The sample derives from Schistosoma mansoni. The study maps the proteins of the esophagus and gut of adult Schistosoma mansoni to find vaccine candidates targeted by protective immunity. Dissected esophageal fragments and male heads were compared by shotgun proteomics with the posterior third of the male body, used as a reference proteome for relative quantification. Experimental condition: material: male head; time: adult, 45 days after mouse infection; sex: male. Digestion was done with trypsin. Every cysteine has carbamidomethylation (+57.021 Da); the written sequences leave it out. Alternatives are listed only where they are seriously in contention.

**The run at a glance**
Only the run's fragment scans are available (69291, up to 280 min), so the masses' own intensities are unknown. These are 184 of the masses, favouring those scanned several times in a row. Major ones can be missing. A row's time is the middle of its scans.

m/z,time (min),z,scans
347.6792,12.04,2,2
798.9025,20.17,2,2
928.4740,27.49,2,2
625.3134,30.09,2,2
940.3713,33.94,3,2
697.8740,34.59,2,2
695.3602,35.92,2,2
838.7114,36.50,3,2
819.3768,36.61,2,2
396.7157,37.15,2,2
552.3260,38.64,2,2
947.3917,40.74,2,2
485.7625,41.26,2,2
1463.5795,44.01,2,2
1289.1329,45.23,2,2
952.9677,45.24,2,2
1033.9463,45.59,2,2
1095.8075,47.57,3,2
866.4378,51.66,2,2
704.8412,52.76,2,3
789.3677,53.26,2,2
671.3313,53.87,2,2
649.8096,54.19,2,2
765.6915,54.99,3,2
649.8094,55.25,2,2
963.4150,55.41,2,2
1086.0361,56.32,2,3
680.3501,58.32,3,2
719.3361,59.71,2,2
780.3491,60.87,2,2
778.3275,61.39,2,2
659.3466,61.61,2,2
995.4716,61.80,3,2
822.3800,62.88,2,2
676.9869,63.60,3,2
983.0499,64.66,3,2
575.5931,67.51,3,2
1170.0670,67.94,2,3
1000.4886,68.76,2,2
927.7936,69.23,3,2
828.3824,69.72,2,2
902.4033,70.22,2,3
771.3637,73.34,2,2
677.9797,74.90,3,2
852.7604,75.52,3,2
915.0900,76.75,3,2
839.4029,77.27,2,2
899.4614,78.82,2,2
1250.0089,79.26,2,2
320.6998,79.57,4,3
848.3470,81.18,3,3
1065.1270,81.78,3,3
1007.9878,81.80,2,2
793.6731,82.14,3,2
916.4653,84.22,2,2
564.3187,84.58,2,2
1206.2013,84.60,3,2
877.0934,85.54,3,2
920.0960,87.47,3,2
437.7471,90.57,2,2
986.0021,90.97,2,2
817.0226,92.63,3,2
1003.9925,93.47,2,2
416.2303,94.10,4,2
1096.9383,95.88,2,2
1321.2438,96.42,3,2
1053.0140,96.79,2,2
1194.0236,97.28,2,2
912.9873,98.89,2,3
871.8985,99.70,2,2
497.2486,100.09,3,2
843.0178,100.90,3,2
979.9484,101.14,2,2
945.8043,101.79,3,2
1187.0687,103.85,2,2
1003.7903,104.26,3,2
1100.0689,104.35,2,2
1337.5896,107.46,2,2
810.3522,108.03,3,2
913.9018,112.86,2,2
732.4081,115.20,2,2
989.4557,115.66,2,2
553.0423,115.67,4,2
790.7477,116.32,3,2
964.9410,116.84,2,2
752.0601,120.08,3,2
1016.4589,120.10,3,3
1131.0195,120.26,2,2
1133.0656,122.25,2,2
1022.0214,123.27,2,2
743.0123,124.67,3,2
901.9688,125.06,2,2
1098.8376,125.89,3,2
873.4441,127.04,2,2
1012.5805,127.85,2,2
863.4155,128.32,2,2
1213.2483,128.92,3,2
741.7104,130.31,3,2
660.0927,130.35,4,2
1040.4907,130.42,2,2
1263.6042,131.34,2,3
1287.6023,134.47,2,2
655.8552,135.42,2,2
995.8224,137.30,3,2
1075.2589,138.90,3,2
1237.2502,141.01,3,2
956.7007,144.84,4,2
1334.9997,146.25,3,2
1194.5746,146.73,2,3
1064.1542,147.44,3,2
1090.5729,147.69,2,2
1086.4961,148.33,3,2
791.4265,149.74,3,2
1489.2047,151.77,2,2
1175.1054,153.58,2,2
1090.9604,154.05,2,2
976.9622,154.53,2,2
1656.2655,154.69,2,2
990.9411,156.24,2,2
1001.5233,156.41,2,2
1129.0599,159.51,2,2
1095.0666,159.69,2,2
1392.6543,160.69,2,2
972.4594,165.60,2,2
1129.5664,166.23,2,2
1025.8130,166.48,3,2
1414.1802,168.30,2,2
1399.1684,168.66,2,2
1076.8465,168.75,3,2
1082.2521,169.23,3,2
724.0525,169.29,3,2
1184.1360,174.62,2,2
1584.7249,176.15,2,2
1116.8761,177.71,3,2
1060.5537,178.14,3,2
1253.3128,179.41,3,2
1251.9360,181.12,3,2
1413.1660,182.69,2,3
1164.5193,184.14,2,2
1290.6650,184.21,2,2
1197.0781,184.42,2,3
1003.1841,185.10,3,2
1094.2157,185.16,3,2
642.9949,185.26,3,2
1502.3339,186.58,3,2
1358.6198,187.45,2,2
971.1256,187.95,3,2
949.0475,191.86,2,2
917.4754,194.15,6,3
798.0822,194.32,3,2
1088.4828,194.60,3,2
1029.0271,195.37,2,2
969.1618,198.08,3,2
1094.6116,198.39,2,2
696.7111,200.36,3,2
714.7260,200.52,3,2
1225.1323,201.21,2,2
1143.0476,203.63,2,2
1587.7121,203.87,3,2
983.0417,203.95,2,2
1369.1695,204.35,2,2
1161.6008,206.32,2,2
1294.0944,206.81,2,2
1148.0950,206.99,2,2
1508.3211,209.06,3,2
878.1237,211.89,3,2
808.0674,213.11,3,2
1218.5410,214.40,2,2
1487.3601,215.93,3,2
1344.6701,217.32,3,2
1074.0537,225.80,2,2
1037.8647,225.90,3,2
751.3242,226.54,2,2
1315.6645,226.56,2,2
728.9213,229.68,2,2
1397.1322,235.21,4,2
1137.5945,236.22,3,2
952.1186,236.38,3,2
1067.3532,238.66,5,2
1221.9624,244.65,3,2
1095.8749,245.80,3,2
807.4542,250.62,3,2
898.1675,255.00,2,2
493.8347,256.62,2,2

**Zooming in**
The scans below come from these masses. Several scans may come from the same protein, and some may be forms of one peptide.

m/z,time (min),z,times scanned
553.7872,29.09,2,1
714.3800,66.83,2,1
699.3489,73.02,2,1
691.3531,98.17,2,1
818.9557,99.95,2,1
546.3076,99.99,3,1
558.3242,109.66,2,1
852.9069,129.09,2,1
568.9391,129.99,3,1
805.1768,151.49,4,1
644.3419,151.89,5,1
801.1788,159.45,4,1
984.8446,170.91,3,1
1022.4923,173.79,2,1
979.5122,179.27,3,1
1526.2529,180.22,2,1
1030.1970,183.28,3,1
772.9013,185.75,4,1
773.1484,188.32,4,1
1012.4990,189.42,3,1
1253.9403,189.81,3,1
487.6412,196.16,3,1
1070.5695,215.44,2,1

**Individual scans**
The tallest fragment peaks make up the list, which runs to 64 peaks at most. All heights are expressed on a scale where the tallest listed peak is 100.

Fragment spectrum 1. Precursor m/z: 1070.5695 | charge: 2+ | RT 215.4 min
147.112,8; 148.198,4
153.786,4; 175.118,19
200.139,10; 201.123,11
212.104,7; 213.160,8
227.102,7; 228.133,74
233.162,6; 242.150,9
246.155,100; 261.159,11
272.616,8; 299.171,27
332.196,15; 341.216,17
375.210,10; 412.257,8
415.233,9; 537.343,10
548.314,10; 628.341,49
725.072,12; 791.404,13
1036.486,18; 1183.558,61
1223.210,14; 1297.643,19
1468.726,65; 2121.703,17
Peak labels: 175.118 y1 +R | 246.155 y2 +A | 628.341 y6 | 791.404 y7 +Y | 1036.486 y9 +NM | 1183.558 y10 +F | 1468.726 y13 +ATL | 228.133 b2 +LN | 341.216 b3 +L | 412.257 b4 +A | 200.139 a2 | 233.162 internal FL-CO | 261.159 internal FL | 299.171 internal NLA | 332.196 internal LAF
Top hit: LNLAFLATLFNMYPGLDAR
Confidence in the match: very strong
Competing matches: none close

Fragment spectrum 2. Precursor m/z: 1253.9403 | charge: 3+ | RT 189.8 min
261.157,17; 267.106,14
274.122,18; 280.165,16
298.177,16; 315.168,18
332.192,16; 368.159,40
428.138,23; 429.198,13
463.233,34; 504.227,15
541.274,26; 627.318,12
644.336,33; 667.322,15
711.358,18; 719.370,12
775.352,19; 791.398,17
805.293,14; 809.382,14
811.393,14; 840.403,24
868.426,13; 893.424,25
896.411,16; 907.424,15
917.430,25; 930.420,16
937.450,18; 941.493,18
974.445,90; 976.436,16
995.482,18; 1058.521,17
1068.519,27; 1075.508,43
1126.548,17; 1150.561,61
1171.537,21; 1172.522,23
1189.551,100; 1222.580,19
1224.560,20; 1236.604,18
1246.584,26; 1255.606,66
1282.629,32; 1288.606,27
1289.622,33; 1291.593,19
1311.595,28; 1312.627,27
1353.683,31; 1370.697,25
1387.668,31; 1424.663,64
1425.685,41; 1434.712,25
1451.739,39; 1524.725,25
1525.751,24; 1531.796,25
Peak labels: 332.192 y3 +QGK | 463.233 y4 +M | 917.430 y8 | 974.445 y9 +G | 1075.508 y10 +T | 1189.551 y11 +N | 1288.606 y12 +V | 1387.668 y13 +V | 1524.725 y29²⁺ | 711.358 b6 | 840.403 b7 +E | 1451.739 b13 | 941.493 b18²⁺ | 315.168 y3-NH3 | 1171.537 y11-H2O | 1172.522 y11-NH3 | 930.420 y17-H2O²⁺ | 1150.561 b10-H2O | 1434.712 b13-NH3 | 1525.751 b29-H2O²⁺ | 267.106 internal HE
Top hit: NVFNVHENLTLAVNSAASIGCCVVNTGPEDIMQGK isolated at M+1
Confidence in the match: weak
Competing matches: NVFNVHEN(deam)LTLAVNSAASIGCCVVNTGPEDIMQGK (weak)

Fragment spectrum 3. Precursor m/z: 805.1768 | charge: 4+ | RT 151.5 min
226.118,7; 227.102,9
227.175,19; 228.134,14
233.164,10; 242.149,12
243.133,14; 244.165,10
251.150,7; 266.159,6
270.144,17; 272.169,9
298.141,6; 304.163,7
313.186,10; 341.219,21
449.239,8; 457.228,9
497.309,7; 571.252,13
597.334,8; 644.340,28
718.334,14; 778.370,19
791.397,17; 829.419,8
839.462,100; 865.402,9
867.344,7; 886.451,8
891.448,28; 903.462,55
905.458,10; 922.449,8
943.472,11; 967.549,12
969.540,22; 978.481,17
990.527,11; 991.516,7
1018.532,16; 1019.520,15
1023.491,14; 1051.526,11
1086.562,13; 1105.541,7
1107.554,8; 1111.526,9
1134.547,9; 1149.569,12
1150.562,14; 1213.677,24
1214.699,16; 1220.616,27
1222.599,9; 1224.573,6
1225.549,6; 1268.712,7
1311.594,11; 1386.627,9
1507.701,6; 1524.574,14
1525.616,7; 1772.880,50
Peak labels: 903.462 y7 | 1150.562 y20²⁺ | 266.159 b2 +HK | 829.419 b15²⁺ | 1772.880 b16 +D | 943.472 b17²⁺ +L | 839.462 y7-CH4SO | 886.451 y7-NH3 | 967.549 y8-CH4SO | 1268.712 y11-CH4SO | 978.481 b18-NH3²⁺
Top hit: HKELIALLHDGETAEDLSTLKPEELLM(ox)R
Confidence in the match: weak
Competing matches: none close

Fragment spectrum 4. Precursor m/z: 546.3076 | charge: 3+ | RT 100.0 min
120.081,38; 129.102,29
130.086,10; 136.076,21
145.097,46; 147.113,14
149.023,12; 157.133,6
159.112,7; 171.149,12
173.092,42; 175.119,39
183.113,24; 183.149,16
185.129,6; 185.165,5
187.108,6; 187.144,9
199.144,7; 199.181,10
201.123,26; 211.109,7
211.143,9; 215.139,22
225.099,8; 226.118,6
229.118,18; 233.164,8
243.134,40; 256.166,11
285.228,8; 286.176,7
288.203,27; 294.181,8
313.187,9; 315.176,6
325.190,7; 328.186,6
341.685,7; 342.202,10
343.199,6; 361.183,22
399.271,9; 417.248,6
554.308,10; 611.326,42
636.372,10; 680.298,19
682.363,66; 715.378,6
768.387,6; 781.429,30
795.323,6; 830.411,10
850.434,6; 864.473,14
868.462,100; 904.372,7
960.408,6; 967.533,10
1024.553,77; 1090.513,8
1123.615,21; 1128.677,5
Peak labels: 175.119 y1 +R | 288.203 y2 +I | 417.248 y3 +E | 554.308 y4 +H | 611.326 y5 +G | 682.363 y6 +A | 341.685 y6²⁺ | 781.429 y7 +V | 868.462 y8 +S | 967.533 y9 +V | 1024.553 y10 +G | 1123.615 y11 +V | 173.092 b2 +TA | 286.176 b3 +L | 145.097 a2 | 157.133 internal AL-CO | 159.112 internal VS-CO | 171.149 internal VV-CO | 185.129 internal AL | 187.108 internal VS | 199.144 internal VV | 201.123 internal EV-CO | 211.109 internal EV-H2O | 215.139 internal LE-CO | 229.118 internal EV | 243.134 internal LE | 256.166 internal VVG | 328.186 internal EVV | 342.202 internal LEV | 343.199 internal VGVS
Top hit: TALEVVGVSVAGHEIR
Confidence in the match: very strong
Competing matches: none close

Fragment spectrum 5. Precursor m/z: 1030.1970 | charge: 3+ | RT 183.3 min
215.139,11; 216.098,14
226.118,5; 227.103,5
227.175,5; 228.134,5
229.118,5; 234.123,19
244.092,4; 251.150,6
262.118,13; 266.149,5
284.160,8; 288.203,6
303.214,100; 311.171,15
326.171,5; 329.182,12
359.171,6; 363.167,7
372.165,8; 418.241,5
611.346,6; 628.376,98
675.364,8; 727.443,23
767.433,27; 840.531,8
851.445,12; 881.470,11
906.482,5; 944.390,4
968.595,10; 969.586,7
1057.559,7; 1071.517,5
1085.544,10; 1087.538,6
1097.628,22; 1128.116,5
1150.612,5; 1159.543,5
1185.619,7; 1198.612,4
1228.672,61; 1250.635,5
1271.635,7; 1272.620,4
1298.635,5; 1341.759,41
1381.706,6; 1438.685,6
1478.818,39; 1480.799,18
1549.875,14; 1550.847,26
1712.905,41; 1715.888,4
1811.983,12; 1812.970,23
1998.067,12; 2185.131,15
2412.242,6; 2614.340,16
Peak labels: 303.214 y2 +KR | 418.241 y3 +D | 628.376 y5 +PI | 727.443 y6 +V | 840.531 y7 +I | 968.595 y8 +Q | 1097.628 y9 +E | 1228.672 y10 +M | 1341.759 y11 +L | 1478.818 y12 +H | 1549.875 y13 +A | 1712.905 y14 +Y | 1811.983 y15 +V | 906.482 y15²⁺ | 1998.067 y17 +SV | 2412.242 y21 | 215.139 b2 +IT | 329.182 b3 +N | 611.346 y5-NH3 | 311.171 b3-H2O | 216.098 internal TN | 229.118 internal DL | 234.123 internal NF-CO | 251.150 internal HL | 262.118 internal NF | 326.171 internal PID | 363.167 internal TNF | 372.165 internal YAH
Top hit: ITNFNSDLADSVVYAHLMEQIVPIDKR
Confidence in the match: very strong
Competing matches: none close

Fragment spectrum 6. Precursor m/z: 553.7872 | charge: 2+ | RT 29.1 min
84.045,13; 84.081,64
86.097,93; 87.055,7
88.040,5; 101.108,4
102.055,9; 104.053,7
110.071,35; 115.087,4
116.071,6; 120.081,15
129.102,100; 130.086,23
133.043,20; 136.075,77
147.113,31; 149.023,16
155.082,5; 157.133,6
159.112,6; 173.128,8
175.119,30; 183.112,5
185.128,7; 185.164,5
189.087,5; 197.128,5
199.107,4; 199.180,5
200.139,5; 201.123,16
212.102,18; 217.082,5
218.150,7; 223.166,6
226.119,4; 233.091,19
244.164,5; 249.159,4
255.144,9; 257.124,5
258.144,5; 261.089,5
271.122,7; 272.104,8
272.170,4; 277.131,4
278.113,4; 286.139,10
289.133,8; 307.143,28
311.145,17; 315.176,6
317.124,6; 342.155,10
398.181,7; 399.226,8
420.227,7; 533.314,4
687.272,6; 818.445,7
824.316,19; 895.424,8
Peak labels: 147.113 y1 +K | 307.143 y2 +C | 420.227 y3 +L | 533.314 y4 +L | 818.445 y7 +N(deam)GI | 289.133 b2 +CK | 129.102 y1-H2O | 130.086 y1-NH3 | 271.122 b2-H2O | 272.104 b2-NH3 | 133.043 a1 | 286.139 internal N(deam)GI | 399.226 internal N(deam)GIL | 84.081 imm K-NH3 | 86.097 imm L/I | 101.108 imm K
Top hit: CKN(deam)GILLCK
Confidence in the match: strong
Competing matches: none close

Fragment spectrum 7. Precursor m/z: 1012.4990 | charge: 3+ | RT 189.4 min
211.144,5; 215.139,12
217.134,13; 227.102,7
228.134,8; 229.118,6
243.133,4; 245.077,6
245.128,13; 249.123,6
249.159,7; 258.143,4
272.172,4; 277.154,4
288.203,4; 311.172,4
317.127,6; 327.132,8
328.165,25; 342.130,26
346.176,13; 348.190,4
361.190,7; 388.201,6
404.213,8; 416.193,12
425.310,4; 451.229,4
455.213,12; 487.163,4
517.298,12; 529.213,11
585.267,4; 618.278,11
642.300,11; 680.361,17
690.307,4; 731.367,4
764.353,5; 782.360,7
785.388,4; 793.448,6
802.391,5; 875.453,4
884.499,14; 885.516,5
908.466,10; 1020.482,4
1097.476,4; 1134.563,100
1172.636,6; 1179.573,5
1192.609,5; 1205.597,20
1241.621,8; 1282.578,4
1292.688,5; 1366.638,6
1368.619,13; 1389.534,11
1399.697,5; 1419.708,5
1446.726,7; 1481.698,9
Peak labels: 404.213 y4 | 517.298 y5 +L | 680.361 y6 +Y | 793.448 y7 +I | 908.466 y8 +D | 1134.563 y10 +PE | 1205.597 y11 +A | 317.127 b3 +AMN | 416.193 b4 +V | 258.143 y2-H2O | 1020.482 y9-NH3 | 388.201 a4 | 328.165 internal TPF-H2O | 342.130 internal PED | 346.176 internal TPF | 348.190 internal YLA | 455.213 internal PEDI | 618.278 internal PEDIY
Top hit: AMNVLNNNETLGTPFTLAPEDIYLAGEK
Confidence in the match: strong
Competing matches: none close

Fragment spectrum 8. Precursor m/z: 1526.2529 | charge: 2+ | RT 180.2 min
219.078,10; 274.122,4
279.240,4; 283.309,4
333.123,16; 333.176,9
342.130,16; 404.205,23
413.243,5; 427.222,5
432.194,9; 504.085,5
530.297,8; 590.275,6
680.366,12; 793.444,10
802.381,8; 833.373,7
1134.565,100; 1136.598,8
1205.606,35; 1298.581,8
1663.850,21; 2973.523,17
Relative to scan 7, the neutral mass is about 16.02 Da heavier. Shared peaks include scan 7's y6, y7, y10 and y11.
Peak labels: 333.176 y3 +GEK | 680.366 y6 +YLA | 793.444 y7 +I | 1134.565 y10 +PED | 1205.606 y11 +A | 1663.850 y15 | 219.078 b2 +AM(ox) | 333.123 b3 +N | 432.194 b4 +V | 342.130 internal PED | 530.297 internal PFTLA
Top hit: AM(ox)NVLNNNETLGTPFTLAPEDIYLAGEK
Confidence in the match: strong
Competing matches: none close

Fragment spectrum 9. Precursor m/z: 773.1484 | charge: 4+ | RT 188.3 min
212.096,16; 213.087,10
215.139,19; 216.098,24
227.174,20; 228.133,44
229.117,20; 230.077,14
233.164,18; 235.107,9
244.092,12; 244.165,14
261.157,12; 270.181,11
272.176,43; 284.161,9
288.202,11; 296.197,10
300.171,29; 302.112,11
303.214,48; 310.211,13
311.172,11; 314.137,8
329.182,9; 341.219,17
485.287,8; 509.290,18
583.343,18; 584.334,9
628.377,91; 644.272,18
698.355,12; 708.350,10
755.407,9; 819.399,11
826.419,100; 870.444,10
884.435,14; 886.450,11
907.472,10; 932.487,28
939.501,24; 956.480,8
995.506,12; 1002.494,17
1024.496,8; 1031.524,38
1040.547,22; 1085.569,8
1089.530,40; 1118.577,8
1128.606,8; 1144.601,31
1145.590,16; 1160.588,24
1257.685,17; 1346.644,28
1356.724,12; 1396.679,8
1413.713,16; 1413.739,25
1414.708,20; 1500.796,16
Peak labels: 303.214 y2 +KR | 628.377 y5 +PID | 215.139 b2 +IT | 329.182 b3 +N | 311.172 b3-H2O
Top hit: ITNFNSDLADSVVYAHLMEQIVPIDKR isolated at M+1
Confidence in the match: weak
Competing matches: ITNFNSDLADSVVYAHLMEQ(deam)IVPIDKR (very weak); ITNFN(deam)SDLADSVVYAHLMEQIVPIDKR (very weak)

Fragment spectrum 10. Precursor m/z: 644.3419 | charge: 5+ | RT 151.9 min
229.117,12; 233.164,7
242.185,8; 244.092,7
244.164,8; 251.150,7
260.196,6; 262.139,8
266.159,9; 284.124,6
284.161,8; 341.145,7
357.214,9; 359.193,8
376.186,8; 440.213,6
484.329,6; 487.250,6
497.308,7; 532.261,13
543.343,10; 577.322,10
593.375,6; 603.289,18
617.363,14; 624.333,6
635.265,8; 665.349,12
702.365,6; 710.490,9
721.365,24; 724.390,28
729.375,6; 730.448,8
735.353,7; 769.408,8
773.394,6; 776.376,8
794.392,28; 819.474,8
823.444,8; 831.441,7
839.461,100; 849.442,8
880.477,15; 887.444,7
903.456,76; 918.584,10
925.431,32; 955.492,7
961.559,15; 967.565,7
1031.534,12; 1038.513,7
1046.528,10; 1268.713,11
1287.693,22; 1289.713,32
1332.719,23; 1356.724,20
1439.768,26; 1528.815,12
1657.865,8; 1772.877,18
Peak labels: 903.456 y7 | 1332.719 y11 | 266.159 b2 +HK | 918.584 b8 | 1356.724 b12 | 1528.815 b14 +TA | 1657.865 b15 +E | 1772.877 b16 +D | 839.461 y7-CH4SO | 1268.713 y11-CH4SO | 577.322 b10-NH3²⁺ | 1439.768 b13-H2O
Top hit: HKELIALLHDGETAEDLSTLKPEELLM(ox)R
Confidence in the match: strong
Competing matches: none close
Apparently also in the isolation window: DGAEYVVESTGVFTTIDK, charge 3, m/z 644.32; its peaks: 244.092 b3 | 262.139 y2 | 635.265 b6 | 724.390 y6 | 880.477 y8

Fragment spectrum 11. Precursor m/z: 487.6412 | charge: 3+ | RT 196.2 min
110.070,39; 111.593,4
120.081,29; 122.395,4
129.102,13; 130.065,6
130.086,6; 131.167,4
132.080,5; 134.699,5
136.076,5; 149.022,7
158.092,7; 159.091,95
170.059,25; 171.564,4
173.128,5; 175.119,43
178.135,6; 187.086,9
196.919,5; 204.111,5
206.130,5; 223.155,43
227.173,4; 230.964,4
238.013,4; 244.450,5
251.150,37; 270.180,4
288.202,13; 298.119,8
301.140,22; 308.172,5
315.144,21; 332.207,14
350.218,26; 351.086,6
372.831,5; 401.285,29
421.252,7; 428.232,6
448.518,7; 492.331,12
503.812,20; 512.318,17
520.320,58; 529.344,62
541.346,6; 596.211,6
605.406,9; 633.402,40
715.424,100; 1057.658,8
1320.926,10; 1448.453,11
Peak labels: 175.119 y1 +R | 288.202 y2 +I | 401.285 y3 +L | 529.344 y4 +Q | 715.424 y5 +W | 251.150 b2 +HI | 350.218 b3 +V | 520.320 b5 +LG | 633.402 b6 +L | 158.092 y1-NH3 | 512.318 y4-NH3 | 332.207 b3-H2O | 223.155 a2 | 492.331 a5 | 227.173 internal LI | 270.180 internal VLG | 315.144 internal WQ | 110.070 imm H | 159.091 imm W
Top hit: HIVLGLIWQLIR
Confidence in the match: very strong
Competing matches: none close

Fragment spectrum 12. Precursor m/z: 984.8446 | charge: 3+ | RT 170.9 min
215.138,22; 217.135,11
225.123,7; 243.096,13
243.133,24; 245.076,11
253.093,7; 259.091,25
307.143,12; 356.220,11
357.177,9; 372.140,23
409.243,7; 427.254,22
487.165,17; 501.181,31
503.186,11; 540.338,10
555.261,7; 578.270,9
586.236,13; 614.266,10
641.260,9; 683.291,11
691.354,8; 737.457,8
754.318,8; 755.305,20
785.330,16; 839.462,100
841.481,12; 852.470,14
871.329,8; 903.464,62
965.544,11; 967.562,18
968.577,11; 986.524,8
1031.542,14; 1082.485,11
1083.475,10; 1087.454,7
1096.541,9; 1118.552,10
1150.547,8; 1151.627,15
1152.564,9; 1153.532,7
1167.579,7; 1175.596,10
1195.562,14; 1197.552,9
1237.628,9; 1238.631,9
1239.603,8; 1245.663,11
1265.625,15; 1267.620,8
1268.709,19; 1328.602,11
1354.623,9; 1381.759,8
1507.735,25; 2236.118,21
Peak labels: 903.464 y7 | 1031.542 y8 +K | 1245.663 y10 +TL | 1150.547 y20²⁺ | 243.133 b2 +EL | 356.220 b3 +I | 427.254 b4 +A | 540.338 b5 +L | 1507.735 b14 | 839.462 y7-CH4SO | 2236.118 y20-CH4SO | 1118.552 y20-CH4SO²⁺ | 225.123 b2-H2O | 409.243 b4-H2O | 215.138 a2
Top hit: ELIALLHDGETAEDLSTLKPEELLM(ox)R
Confidence in the match: strong
Competing matches: none close

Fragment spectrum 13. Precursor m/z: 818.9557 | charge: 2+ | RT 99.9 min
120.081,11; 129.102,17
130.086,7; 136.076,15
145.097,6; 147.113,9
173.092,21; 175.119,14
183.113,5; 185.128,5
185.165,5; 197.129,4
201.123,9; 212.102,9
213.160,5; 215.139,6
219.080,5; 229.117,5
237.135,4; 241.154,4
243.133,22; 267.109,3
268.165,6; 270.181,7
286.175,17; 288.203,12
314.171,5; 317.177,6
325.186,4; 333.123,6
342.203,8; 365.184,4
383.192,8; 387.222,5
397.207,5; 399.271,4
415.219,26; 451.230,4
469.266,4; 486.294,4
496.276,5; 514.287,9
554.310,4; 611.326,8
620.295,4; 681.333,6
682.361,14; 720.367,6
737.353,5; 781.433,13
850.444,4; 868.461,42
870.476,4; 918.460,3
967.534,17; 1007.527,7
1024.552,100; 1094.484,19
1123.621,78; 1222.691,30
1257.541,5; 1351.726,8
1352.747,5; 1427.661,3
Same neutral mass as scan 4, at another charge and at about the same time. Shared peaks include scan 4's y4, y5, y6, y7, y8, y9, y10 and y11.
Peak labels: 175.119 y1 +R | 288.203 y2 +I | 554.310 y4 +HE | 611.326 y5 +G | 682.361 y6 +A | 781.433 y7 +V | 868.461 y8 +S | 967.534 y9 +V | 1024.552 y10 +G | 1123.621 y11 +V | 1222.691 y12 +V | 1351.726 y13 +E | 173.092 b2 +TA | 286.175 b3 +L | 415.219 b4 +E | 514.287 b5 +V | 850.444 y8-H2O | 1007.527 y10-NH3 | 268.165 b3-H2O | 397.207 b4-H2O | 496.276 b5-H2O | 145.097 a2 | 387.222 a4 | 486.294 a5 | 185.128 internal AL | 201.123 internal EV-CO | 215.139 internal LE-CO | 229.117 internal EV | 243.133 internal LE | 267.109 internal HE | 314.171 internal ALE | 342.203 internal LEV
Top hit: TALEVVGVSVAGHEIR
Confidence in the match: very strong
Competing matches: none close

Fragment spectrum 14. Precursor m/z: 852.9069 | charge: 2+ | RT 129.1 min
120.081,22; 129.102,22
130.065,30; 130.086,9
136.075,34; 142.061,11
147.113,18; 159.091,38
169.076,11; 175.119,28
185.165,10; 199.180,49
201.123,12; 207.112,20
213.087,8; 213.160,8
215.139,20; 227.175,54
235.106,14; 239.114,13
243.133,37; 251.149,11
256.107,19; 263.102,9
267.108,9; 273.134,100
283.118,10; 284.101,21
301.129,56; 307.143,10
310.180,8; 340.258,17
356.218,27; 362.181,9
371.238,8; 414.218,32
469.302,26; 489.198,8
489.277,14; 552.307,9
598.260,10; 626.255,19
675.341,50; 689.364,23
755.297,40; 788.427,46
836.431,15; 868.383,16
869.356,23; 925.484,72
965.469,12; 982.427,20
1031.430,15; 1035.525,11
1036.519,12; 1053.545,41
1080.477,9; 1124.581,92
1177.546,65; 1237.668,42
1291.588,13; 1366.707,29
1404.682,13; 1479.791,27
Peak labels: 147.113 y1 +K | 310.180 y2 +Y | 552.307 y4 +EL | 689.364 y5 +H | 836.431 y6 +F | 965.469 y7 +E | 1177.546 y9 +PD | 1291.588 y10 +N | 1404.682 y11 +L | 301.129 b2 +NW | 414.218 b3 +L | 129.102 y1-H2O | 130.086 y1-NH3 | 283.118 b2-H2O | 284.101 b2-NH3 | 273.134 a2 | 489.198 internal PDEF | 626.255 internal PDEFH | 755.297 internal PDEFHE | 120.081 imm F | 136.075 imm Y | 159.091 imm W
Top hit: NWLNPDEFHELYK
Confidence in the match: very strong
Competing matches: none close
Apparently also in the isolation window: LILEIAQHLGENTVR, charge 2, m/z 853.48; its peaks: 175.119 y1 | 227.175 b2 | 340.258 b3 | 469.302 b4 | 489.277 y4 | 675.341 y6 | 788.427 y7 | 925.484 y8 | 1053.545 y9 | 1124.581 y10 | 1237.668 y11 | 1366.707 y12 | 1479.791 y13

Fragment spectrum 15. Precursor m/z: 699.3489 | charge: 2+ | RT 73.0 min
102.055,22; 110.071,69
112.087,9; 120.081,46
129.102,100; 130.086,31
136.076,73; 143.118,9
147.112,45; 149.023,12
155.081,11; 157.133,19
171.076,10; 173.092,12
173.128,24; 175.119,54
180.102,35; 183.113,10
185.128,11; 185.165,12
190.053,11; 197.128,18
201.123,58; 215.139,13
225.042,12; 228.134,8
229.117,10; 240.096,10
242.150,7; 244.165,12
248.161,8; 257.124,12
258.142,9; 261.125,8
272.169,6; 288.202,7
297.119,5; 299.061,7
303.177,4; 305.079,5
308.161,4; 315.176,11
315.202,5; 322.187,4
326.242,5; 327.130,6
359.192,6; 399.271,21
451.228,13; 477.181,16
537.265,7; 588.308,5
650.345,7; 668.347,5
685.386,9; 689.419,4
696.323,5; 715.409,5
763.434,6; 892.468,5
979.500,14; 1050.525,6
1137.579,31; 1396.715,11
Peak labels: 175.119 y1 +R | 537.265 y5 | 650.345 y6 +L | 763.434 y7 +I | 892.468 y8 +E | 979.500 y9 +S | 1050.525 y10 +A | 1137.579 y11 +S | 261.125 b2 +LM(ox) | 197.128 b2-CH4SO | 102.055 imm E | 112.087 imm R-NH3
Top hit: LM(ox)SASEILSSTSR
Confidence in the match: strong
Competing matches: none close

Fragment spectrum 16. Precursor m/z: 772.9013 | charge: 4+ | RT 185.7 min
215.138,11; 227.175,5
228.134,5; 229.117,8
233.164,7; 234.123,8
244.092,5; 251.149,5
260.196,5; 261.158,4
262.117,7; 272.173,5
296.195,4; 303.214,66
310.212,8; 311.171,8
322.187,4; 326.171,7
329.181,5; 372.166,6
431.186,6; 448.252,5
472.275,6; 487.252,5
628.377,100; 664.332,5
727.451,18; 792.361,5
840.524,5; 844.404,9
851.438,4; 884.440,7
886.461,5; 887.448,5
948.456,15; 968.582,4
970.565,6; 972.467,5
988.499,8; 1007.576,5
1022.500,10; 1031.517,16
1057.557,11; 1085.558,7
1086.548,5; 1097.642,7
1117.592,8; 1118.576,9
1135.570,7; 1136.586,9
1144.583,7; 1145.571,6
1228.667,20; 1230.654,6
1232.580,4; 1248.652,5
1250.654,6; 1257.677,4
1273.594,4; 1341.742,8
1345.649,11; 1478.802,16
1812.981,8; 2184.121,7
Same neutral mass as scan 5, at another charge, but 2 min later. Shared peaks include that scan's y5, y6, y7, y8, y9, y10, y11 and y12.
Peak labels: 303.214 y2 +KR | 628.377 y5 +PID | 727.451 y6 +V | 840.524 y7 +I | 968.582 y8 +Q | 1097.642 y9 +E | 1228.667 y10 +M | 1341.742 y11 +L | 1478.802 y12 +H | 2184.121 y19 | 215.138 b2 +IT | 329.181 b3 +N | 792.361 b7 | 311.171 b3-H2O | 229.117 internal DL | 234.123 internal NF-CO | 251.149 internal HL | 262.117 internal NF | 310.212 internal IVP | 322.187 internal AHL | 326.171 internal PID | 372.166 internal YAH
Top hit: ITNFNSDLADSVVYAHLMEQIVPIDKR
Confidence in the match: very strong
Competing matches: none close

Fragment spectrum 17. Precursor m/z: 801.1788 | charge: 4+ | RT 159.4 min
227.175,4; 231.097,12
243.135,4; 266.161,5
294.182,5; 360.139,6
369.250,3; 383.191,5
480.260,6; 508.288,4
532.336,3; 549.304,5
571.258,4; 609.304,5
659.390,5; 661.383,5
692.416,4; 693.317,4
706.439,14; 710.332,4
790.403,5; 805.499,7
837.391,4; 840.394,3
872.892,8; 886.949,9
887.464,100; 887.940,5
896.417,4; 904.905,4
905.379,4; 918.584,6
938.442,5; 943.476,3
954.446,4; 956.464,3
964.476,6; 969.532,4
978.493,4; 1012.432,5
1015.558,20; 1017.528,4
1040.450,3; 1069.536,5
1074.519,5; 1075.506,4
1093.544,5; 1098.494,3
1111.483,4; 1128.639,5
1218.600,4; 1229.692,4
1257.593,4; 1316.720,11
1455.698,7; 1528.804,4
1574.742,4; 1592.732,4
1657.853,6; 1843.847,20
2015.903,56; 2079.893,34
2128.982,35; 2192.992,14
Compared with scan 10, the neutral mass is about 15.99 Da lighter. Recurring here: scan 10's b2, b8, b14 and b15. Moved by the same mass: that scan's y7 to 887.464, y11 to 1316.720.
Peak labels: 532.336 y4 | 661.383 y5 +E | 790.403 y6 +E | 887.464 y7 +P | 1015.558 y8 +K | 1128.639 y9 +L | 1229.692 y10 +T | 1316.720 y11 +S | 266.161 b2 +HK | 508.288 b4 +EL | 692.416 b6 +IA | 805.499 b7 +L | 918.584 b8 +L | 1528.804 b14 | 1657.853 b15 +E | 886.949 b16²⁺ +D | 943.476 b17²⁺ +L | 978.493 b18-NH3²⁺
Top hit: HKELIALLHDGETAEDLSTLKPEELLMR
Confidence in the match: very strong
Competing matches: none close

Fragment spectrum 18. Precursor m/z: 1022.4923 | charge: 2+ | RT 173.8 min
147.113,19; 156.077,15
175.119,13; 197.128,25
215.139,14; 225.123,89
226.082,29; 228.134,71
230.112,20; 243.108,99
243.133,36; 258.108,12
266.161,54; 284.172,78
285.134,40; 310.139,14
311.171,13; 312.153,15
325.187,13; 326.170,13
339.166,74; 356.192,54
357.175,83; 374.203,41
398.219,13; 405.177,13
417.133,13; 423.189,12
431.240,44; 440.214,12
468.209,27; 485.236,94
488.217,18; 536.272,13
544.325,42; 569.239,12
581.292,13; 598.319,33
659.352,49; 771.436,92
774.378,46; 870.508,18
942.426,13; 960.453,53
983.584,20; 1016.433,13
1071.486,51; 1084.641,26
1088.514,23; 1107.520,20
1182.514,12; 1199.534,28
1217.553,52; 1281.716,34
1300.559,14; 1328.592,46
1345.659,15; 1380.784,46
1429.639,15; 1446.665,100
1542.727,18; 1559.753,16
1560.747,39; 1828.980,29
Peak labels: 147.113 y1 +K | 284.172 y2 +H | 431.240 y3 +F | 544.325 y4 +L | 659.352 y5 +D | 774.378 y6 +D | 960.453 y7 +W | 1088.514 y8 +Q | 1217.553 y9 +E | 1446.665 y11 +TQ | 1559.753 y12 +L | 243.133 b2 +(ac)-SI | 357.175 b3 +N | 485.236 b4 +Q | 598.319 b5 +L | 266.161 y2-H2O | 1071.486 y8-NH3 | 1328.592 y10-NH3 | 1429.639 y11-NH3 | 1542.727 y12-NH3 | 225.123 b2-H2O | 339.166 b3-H2O | 468.209 b4-NH3 | 581.292 b5-NH3 | 215.139 a2 | 228.134 internal IN | 230.112 internal TQ | 243.108 internal NQ | 258.108 internal QE | 285.134 internal FH | 356.192 internal INQ | 398.219 internal LFH
Top hit: (ac)-SINQLTQEQWDDLFHK
Confidence in the match: very strong
Competing matches: none close

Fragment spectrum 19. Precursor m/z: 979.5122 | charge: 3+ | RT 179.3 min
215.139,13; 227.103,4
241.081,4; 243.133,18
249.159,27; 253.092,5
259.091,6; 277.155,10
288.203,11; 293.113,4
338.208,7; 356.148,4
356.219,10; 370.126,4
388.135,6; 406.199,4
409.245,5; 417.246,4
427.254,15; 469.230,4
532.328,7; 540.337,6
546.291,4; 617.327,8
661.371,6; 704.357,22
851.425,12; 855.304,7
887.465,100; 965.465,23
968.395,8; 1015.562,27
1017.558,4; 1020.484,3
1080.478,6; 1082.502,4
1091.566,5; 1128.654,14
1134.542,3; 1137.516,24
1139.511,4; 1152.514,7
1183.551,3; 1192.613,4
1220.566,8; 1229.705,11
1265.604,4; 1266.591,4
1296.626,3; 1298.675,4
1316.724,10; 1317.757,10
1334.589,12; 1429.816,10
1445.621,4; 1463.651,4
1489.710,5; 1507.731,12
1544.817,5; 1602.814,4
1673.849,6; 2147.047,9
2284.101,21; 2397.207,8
Compared with scan 12, the neutral mass is about 16.00 Da lighter. Recurring here: that scan's b2, b3, b4, b5 and b14. Shifted by that mass: scan 12's y7 to 887.465, y8 to 1015.562.
Peak labels: 532.328 y4 | 661.371 y5 +E | 887.465 y7 +PE | 1015.562 y8 +K | 1128.654 y9 +L | 1229.705 y10 +T | 1316.724 y11 +S | 1429.816 y12 +L | 1544.817 y13 +D | 1673.849 y14 +E | 2147.047 y19 | 2284.101 y20 +H | 2397.207 y21 +L | 243.133 b2 +EL | 356.219 b3 +I | 427.254 b4 +A | 540.337 b5 +L | 1091.566 b10 | 546.291 b10²⁺ | 1192.613 b11 +T | 1507.731 b14 +AED | 338.208 b3-H2O | 409.245 b4-H2O | 1489.710 b14-H2O | 1602.814 b15-H2O | 215.139 a2 | 227.103 internal PE | 241.081 internal EE-H2O | 253.092 internal HD | 259.091 internal EE | 356.148 internal PEE | 469.230 internal PEEL
Top hit: ELIALLHDGETAEDLSTLKPEELLMR
Confidence in the match: very strong
Competing matches: none close

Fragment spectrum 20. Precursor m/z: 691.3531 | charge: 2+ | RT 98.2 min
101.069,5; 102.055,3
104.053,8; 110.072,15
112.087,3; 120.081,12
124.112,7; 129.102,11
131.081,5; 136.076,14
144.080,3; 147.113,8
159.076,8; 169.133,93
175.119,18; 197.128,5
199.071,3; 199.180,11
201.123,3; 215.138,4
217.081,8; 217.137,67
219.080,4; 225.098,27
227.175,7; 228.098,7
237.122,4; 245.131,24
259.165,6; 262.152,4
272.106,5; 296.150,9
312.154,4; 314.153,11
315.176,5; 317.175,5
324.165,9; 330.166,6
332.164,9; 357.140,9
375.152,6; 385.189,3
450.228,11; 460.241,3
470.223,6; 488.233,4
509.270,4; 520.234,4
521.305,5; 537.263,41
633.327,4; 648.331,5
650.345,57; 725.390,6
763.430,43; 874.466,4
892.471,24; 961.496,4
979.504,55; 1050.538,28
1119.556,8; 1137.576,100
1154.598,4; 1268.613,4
Against scan 15, this peptide measures about 15.99 Da lighter. Recurring here: that scan's y1, y5, y6, y7, y8, y9, y10 and y11. Shifted by that mass: that scan's b2 to 245.131.
Peak labels: 175.119 y1 +R | 262.152 y2 +S | 450.228 y4 +ST | 537.263 y5 +S | 650.345 y6 +L | 763.430 y7 +I | 892.471 y8 +E | 979.504 y9 +S | 1050.538 y10 +A | 1137.576 y11 +S | 1268.613 y12 +M | 245.131 b2 +LM | 332.164 b3 +S | 520.234 y5-NH3 | 874.466 y8-H2O | 961.496 y9-H2O | 1119.556 y11-H2O | 314.153 b3-H2O | 385.189 b4-H2O | 217.137 a2 | 131.081 internal SA-CO | 159.076 internal SA | 199.071 internal SE-H2O | 199.180 internal IL-CO | 201.123 internal LS | 217.081 internal SE | 219.080 internal MS | 227.175 internal IL | 312.154 internal SEI-H2O | 330.166 internal SEI | 375.152 internal SASE | 102.055 imm E | 104.053 imm M | 112.087 imm R-NH3
Top hit: LMSASEILSSTSR
Confidence in the match: very strong
Competing matches: none close

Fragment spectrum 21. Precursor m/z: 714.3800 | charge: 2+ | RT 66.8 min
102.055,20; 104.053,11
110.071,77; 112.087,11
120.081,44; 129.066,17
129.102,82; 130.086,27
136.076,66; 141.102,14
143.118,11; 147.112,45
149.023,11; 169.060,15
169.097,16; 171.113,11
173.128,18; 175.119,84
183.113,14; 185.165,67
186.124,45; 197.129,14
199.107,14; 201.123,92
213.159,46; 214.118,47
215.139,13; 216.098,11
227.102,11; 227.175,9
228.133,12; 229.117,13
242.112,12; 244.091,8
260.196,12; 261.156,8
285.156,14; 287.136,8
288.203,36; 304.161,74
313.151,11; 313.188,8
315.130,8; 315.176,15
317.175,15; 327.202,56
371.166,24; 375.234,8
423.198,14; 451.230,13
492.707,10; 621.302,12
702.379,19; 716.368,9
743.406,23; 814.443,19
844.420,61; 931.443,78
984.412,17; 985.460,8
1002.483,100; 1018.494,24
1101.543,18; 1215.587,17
Peak labels: 175.119 y1 +R | 304.161 y2 +E | 844.420 y7 | 931.443 y8 +S | 1002.483 y9 +A | 1101.543 y10 +V | 1215.587 y11 +N | 213.159 b2 +LV | 327.202 b3 +N | 287.136 y2-NH3 | 985.460 y9-NH3 | 185.165 a2 | 285.156 internal NVA | 313.151 internal PNT | 313.188 internal VNV | 102.055 imm E | 112.087 imm R-NH3
Top hit: LVNVASPNTIDER
Confidence in the match: very strong
Competing matches: none close

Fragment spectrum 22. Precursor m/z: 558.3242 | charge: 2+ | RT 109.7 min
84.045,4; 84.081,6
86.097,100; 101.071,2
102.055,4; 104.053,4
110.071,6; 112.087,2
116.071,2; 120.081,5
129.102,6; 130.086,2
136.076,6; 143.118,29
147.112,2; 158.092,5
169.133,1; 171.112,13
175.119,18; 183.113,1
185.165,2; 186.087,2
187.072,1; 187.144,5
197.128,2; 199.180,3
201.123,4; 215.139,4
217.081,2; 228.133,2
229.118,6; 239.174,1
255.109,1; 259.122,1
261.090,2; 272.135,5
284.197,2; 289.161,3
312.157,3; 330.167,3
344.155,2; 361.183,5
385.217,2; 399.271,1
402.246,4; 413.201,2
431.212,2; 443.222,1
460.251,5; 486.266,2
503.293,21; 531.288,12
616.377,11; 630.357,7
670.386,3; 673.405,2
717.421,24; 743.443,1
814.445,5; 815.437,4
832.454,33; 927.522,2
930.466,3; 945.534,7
Peak labels: 175.119 y1 +R | 289.161 y2 +N | 402.246 y3 +L | 503.293 y4 +T | 616.377 y5 +I | 717.421 y6 +T | 832.454 y7 +D | 945.534 y8 +I | 171.112 b2 +GL | 284.197 b3 +I | 158.092 y1-NH3 | 272.135 y2-NH3 | 385.217 y3-NH3 | 486.266 y4-NH3 | 814.445 y7-H2O | 927.522 y8-H2O | 143.118 a2 | 187.144 internal TI-CO | 197.128 internal TI-H2O | 201.123 internal ID-CO | 215.139 internal TI | 217.081 internal DT | 228.133 internal LN | 229.118 internal ID | 312.157 internal IDT-H2O | 330.167 internal IDT | 431.212 internal DTIT | 86.097 imm L/I | 112.087 imm R-NH3
Top hit: GLIDTITLNR
Confidence in the match: very strong
Competing matches: none close

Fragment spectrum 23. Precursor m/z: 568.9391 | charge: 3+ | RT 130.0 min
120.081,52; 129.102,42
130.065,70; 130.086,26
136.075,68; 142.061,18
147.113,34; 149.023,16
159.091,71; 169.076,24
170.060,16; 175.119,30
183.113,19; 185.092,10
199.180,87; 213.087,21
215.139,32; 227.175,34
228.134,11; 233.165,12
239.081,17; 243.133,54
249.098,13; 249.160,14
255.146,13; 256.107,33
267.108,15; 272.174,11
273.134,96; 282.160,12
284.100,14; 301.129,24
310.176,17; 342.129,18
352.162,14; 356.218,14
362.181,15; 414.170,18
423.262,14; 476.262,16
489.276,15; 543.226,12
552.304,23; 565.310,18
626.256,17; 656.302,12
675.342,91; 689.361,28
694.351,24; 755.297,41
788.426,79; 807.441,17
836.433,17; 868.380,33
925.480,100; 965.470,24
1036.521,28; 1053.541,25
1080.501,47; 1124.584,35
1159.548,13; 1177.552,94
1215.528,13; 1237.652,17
The same neutral mass as scan 14, in a different charge state. Shared peaks include scan 14's b2, y1, y2, y4, y5, y6, y7 and y9.
Peak labels: 147.113 y1 +K | 310.176 y2 +Y | 423.262 y3 +L | 552.304 y4 +E | 689.361 y5 +H | 836.433 y6 +F | 965.470 y7 +E | 1080.501 y8 +D | 1177.552 y9 +P | 301.129 b2 +NW | 129.102 y1-H2O | 130.086 y1-NH3 | 1159.548 y9-H2O | 284.100 b2-NH3 | 273.134 a2 | 342.129 internal PDE | 626.256 internal PDEFH | 755.297 internal PDEFHE | 120.081 imm F | 136.075 imm Y | 159.091 imm W
Top hit: NWLNPDEFHELYK
Confidence in the match: very strong
Competing matches: none close
Apparently also in the isolation window: LILEIAQHLGENTVR, charge 3, m/z 569.32; its peaks: 175.119 y1 | 227.175 b2 | 489.276 y4 | 675.342 y6 | 788.426 y7 | 925.480 y8 | 1053.541 y9 | 1124.584 y10

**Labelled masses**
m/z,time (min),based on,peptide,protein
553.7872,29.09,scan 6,CKN(deam)GILLCK,"Fimbrin, putative (A0A3Q0KEJ8)"
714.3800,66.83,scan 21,LVNVASPNTIDER,"Fimbrin, putative (A0A3Q0KEJ8)"
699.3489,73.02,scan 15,LM(ox)SASEILSSTSR,"Fimbrin, putative (A0A3Q0KEJ8)"
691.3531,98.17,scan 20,LMSASEILSSTSR,"Fimbrin, putative (A0A3Q0KEJ8)"
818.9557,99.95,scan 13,TALEVVGVSVAGHEIR,"Fimbrin, putative (A0A3Q0KEJ8)"
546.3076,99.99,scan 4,TALEVVGVSVAGHEIR,"Fimbrin, putative (A0A3Q0KEJ8)"
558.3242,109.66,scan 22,GLIDTITLNR,"Fimbrin, putative (A0A3Q0KEJ8)"
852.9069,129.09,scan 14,NWLNPDEFHELYK,"Fimbrin, putative (A0A3Q0KEJ8)"
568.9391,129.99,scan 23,NWLNPDEFHELYK,"Fimbrin, putative (A0A3Q0KEJ8)"
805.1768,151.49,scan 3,HKELIALLHDGETAEDLSTLKPEELLM(ox)R (uncertain),"Fimbrin, putative (A0A3Q0KEJ8), if the peptide is right"
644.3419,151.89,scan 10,HKELIALLHDGETAEDLSTLKPEELLM(ox)R,"Fimbrin, putative (A0A3Q0KEJ8)"
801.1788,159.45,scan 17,HKELIALLHDGETAEDLSTLKPEELLMR,"Fimbrin, putative (A0A3Q0KEJ8)"
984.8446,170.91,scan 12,ELIALLHDGETAEDLSTLKPEELLM(ox)R,"Fimbrin, putative (A0A3Q0KEJ8)"
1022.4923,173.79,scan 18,(ac)-SINQLTQEQWDDLFHK,"Fimbrin, putative (A0A3Q0KEJ8)"
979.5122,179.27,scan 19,ELIALLHDGETAEDLSTLKPEELLMR,"Fimbrin, putative (A0A3Q0KEJ8)"
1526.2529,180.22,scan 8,AM(ox)NVLNNNETLGTPFTLAPEDIYLAGEK,"Fimbrin, putative (A0A3Q0KEJ8)"
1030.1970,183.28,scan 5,ITNFNSDLADSVVYAHLMEQIVPIDKR,"Fimbrin, putative (A0A3Q0KEJ8)"
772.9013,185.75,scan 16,ITNFNSDLADSVVYAHLMEQIVPIDKR,"Fimbrin, putative (A0A3Q0KEJ8)"
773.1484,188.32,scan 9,ITNFNSDLADSVVYAHLMEQIVPIDKR isolated at M+1 (only a guess),"Fimbrin, putative (A0A3Q0KEJ8), if the peptide is right"
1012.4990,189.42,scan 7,AMNVLNNNETLGTPFTLAPEDIYLAGEK,"Fimbrin, putative (A0A3Q0KEJ8)"
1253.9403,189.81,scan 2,NVFNVHENLTLAVNSAASIGCCVVNTGPEDIMQGK isolated at M+1 (uncertain),"Fimbrin, putative (A0A3Q0KEJ8)"
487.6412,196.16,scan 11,HIVLGLIWQLIR,"Fimbrin, putative (A0A3Q0KEJ8)"
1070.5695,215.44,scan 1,LNLAFLATLFNMYPGLDAR,"Fimbrin, putative (A0A3Q0KEJ8)"

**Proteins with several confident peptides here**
- Scans 1, 2, 4, 5, 6, 7, 8, 10, 11, 12, 13, 14, 15, 16, 17, 18, 19, 20, 21, 22 and 23: 14 peptides of Fimbrin, putative (A0A3Q0KEJ8). These scans cover residues 2-17, 34-49, 57-69, 150-171, 181-215, 217-228, 230-267, 282-308, 311-323, 327-354 and 362-380 of its 651 residues. Scans 3 and 9 may belong here too.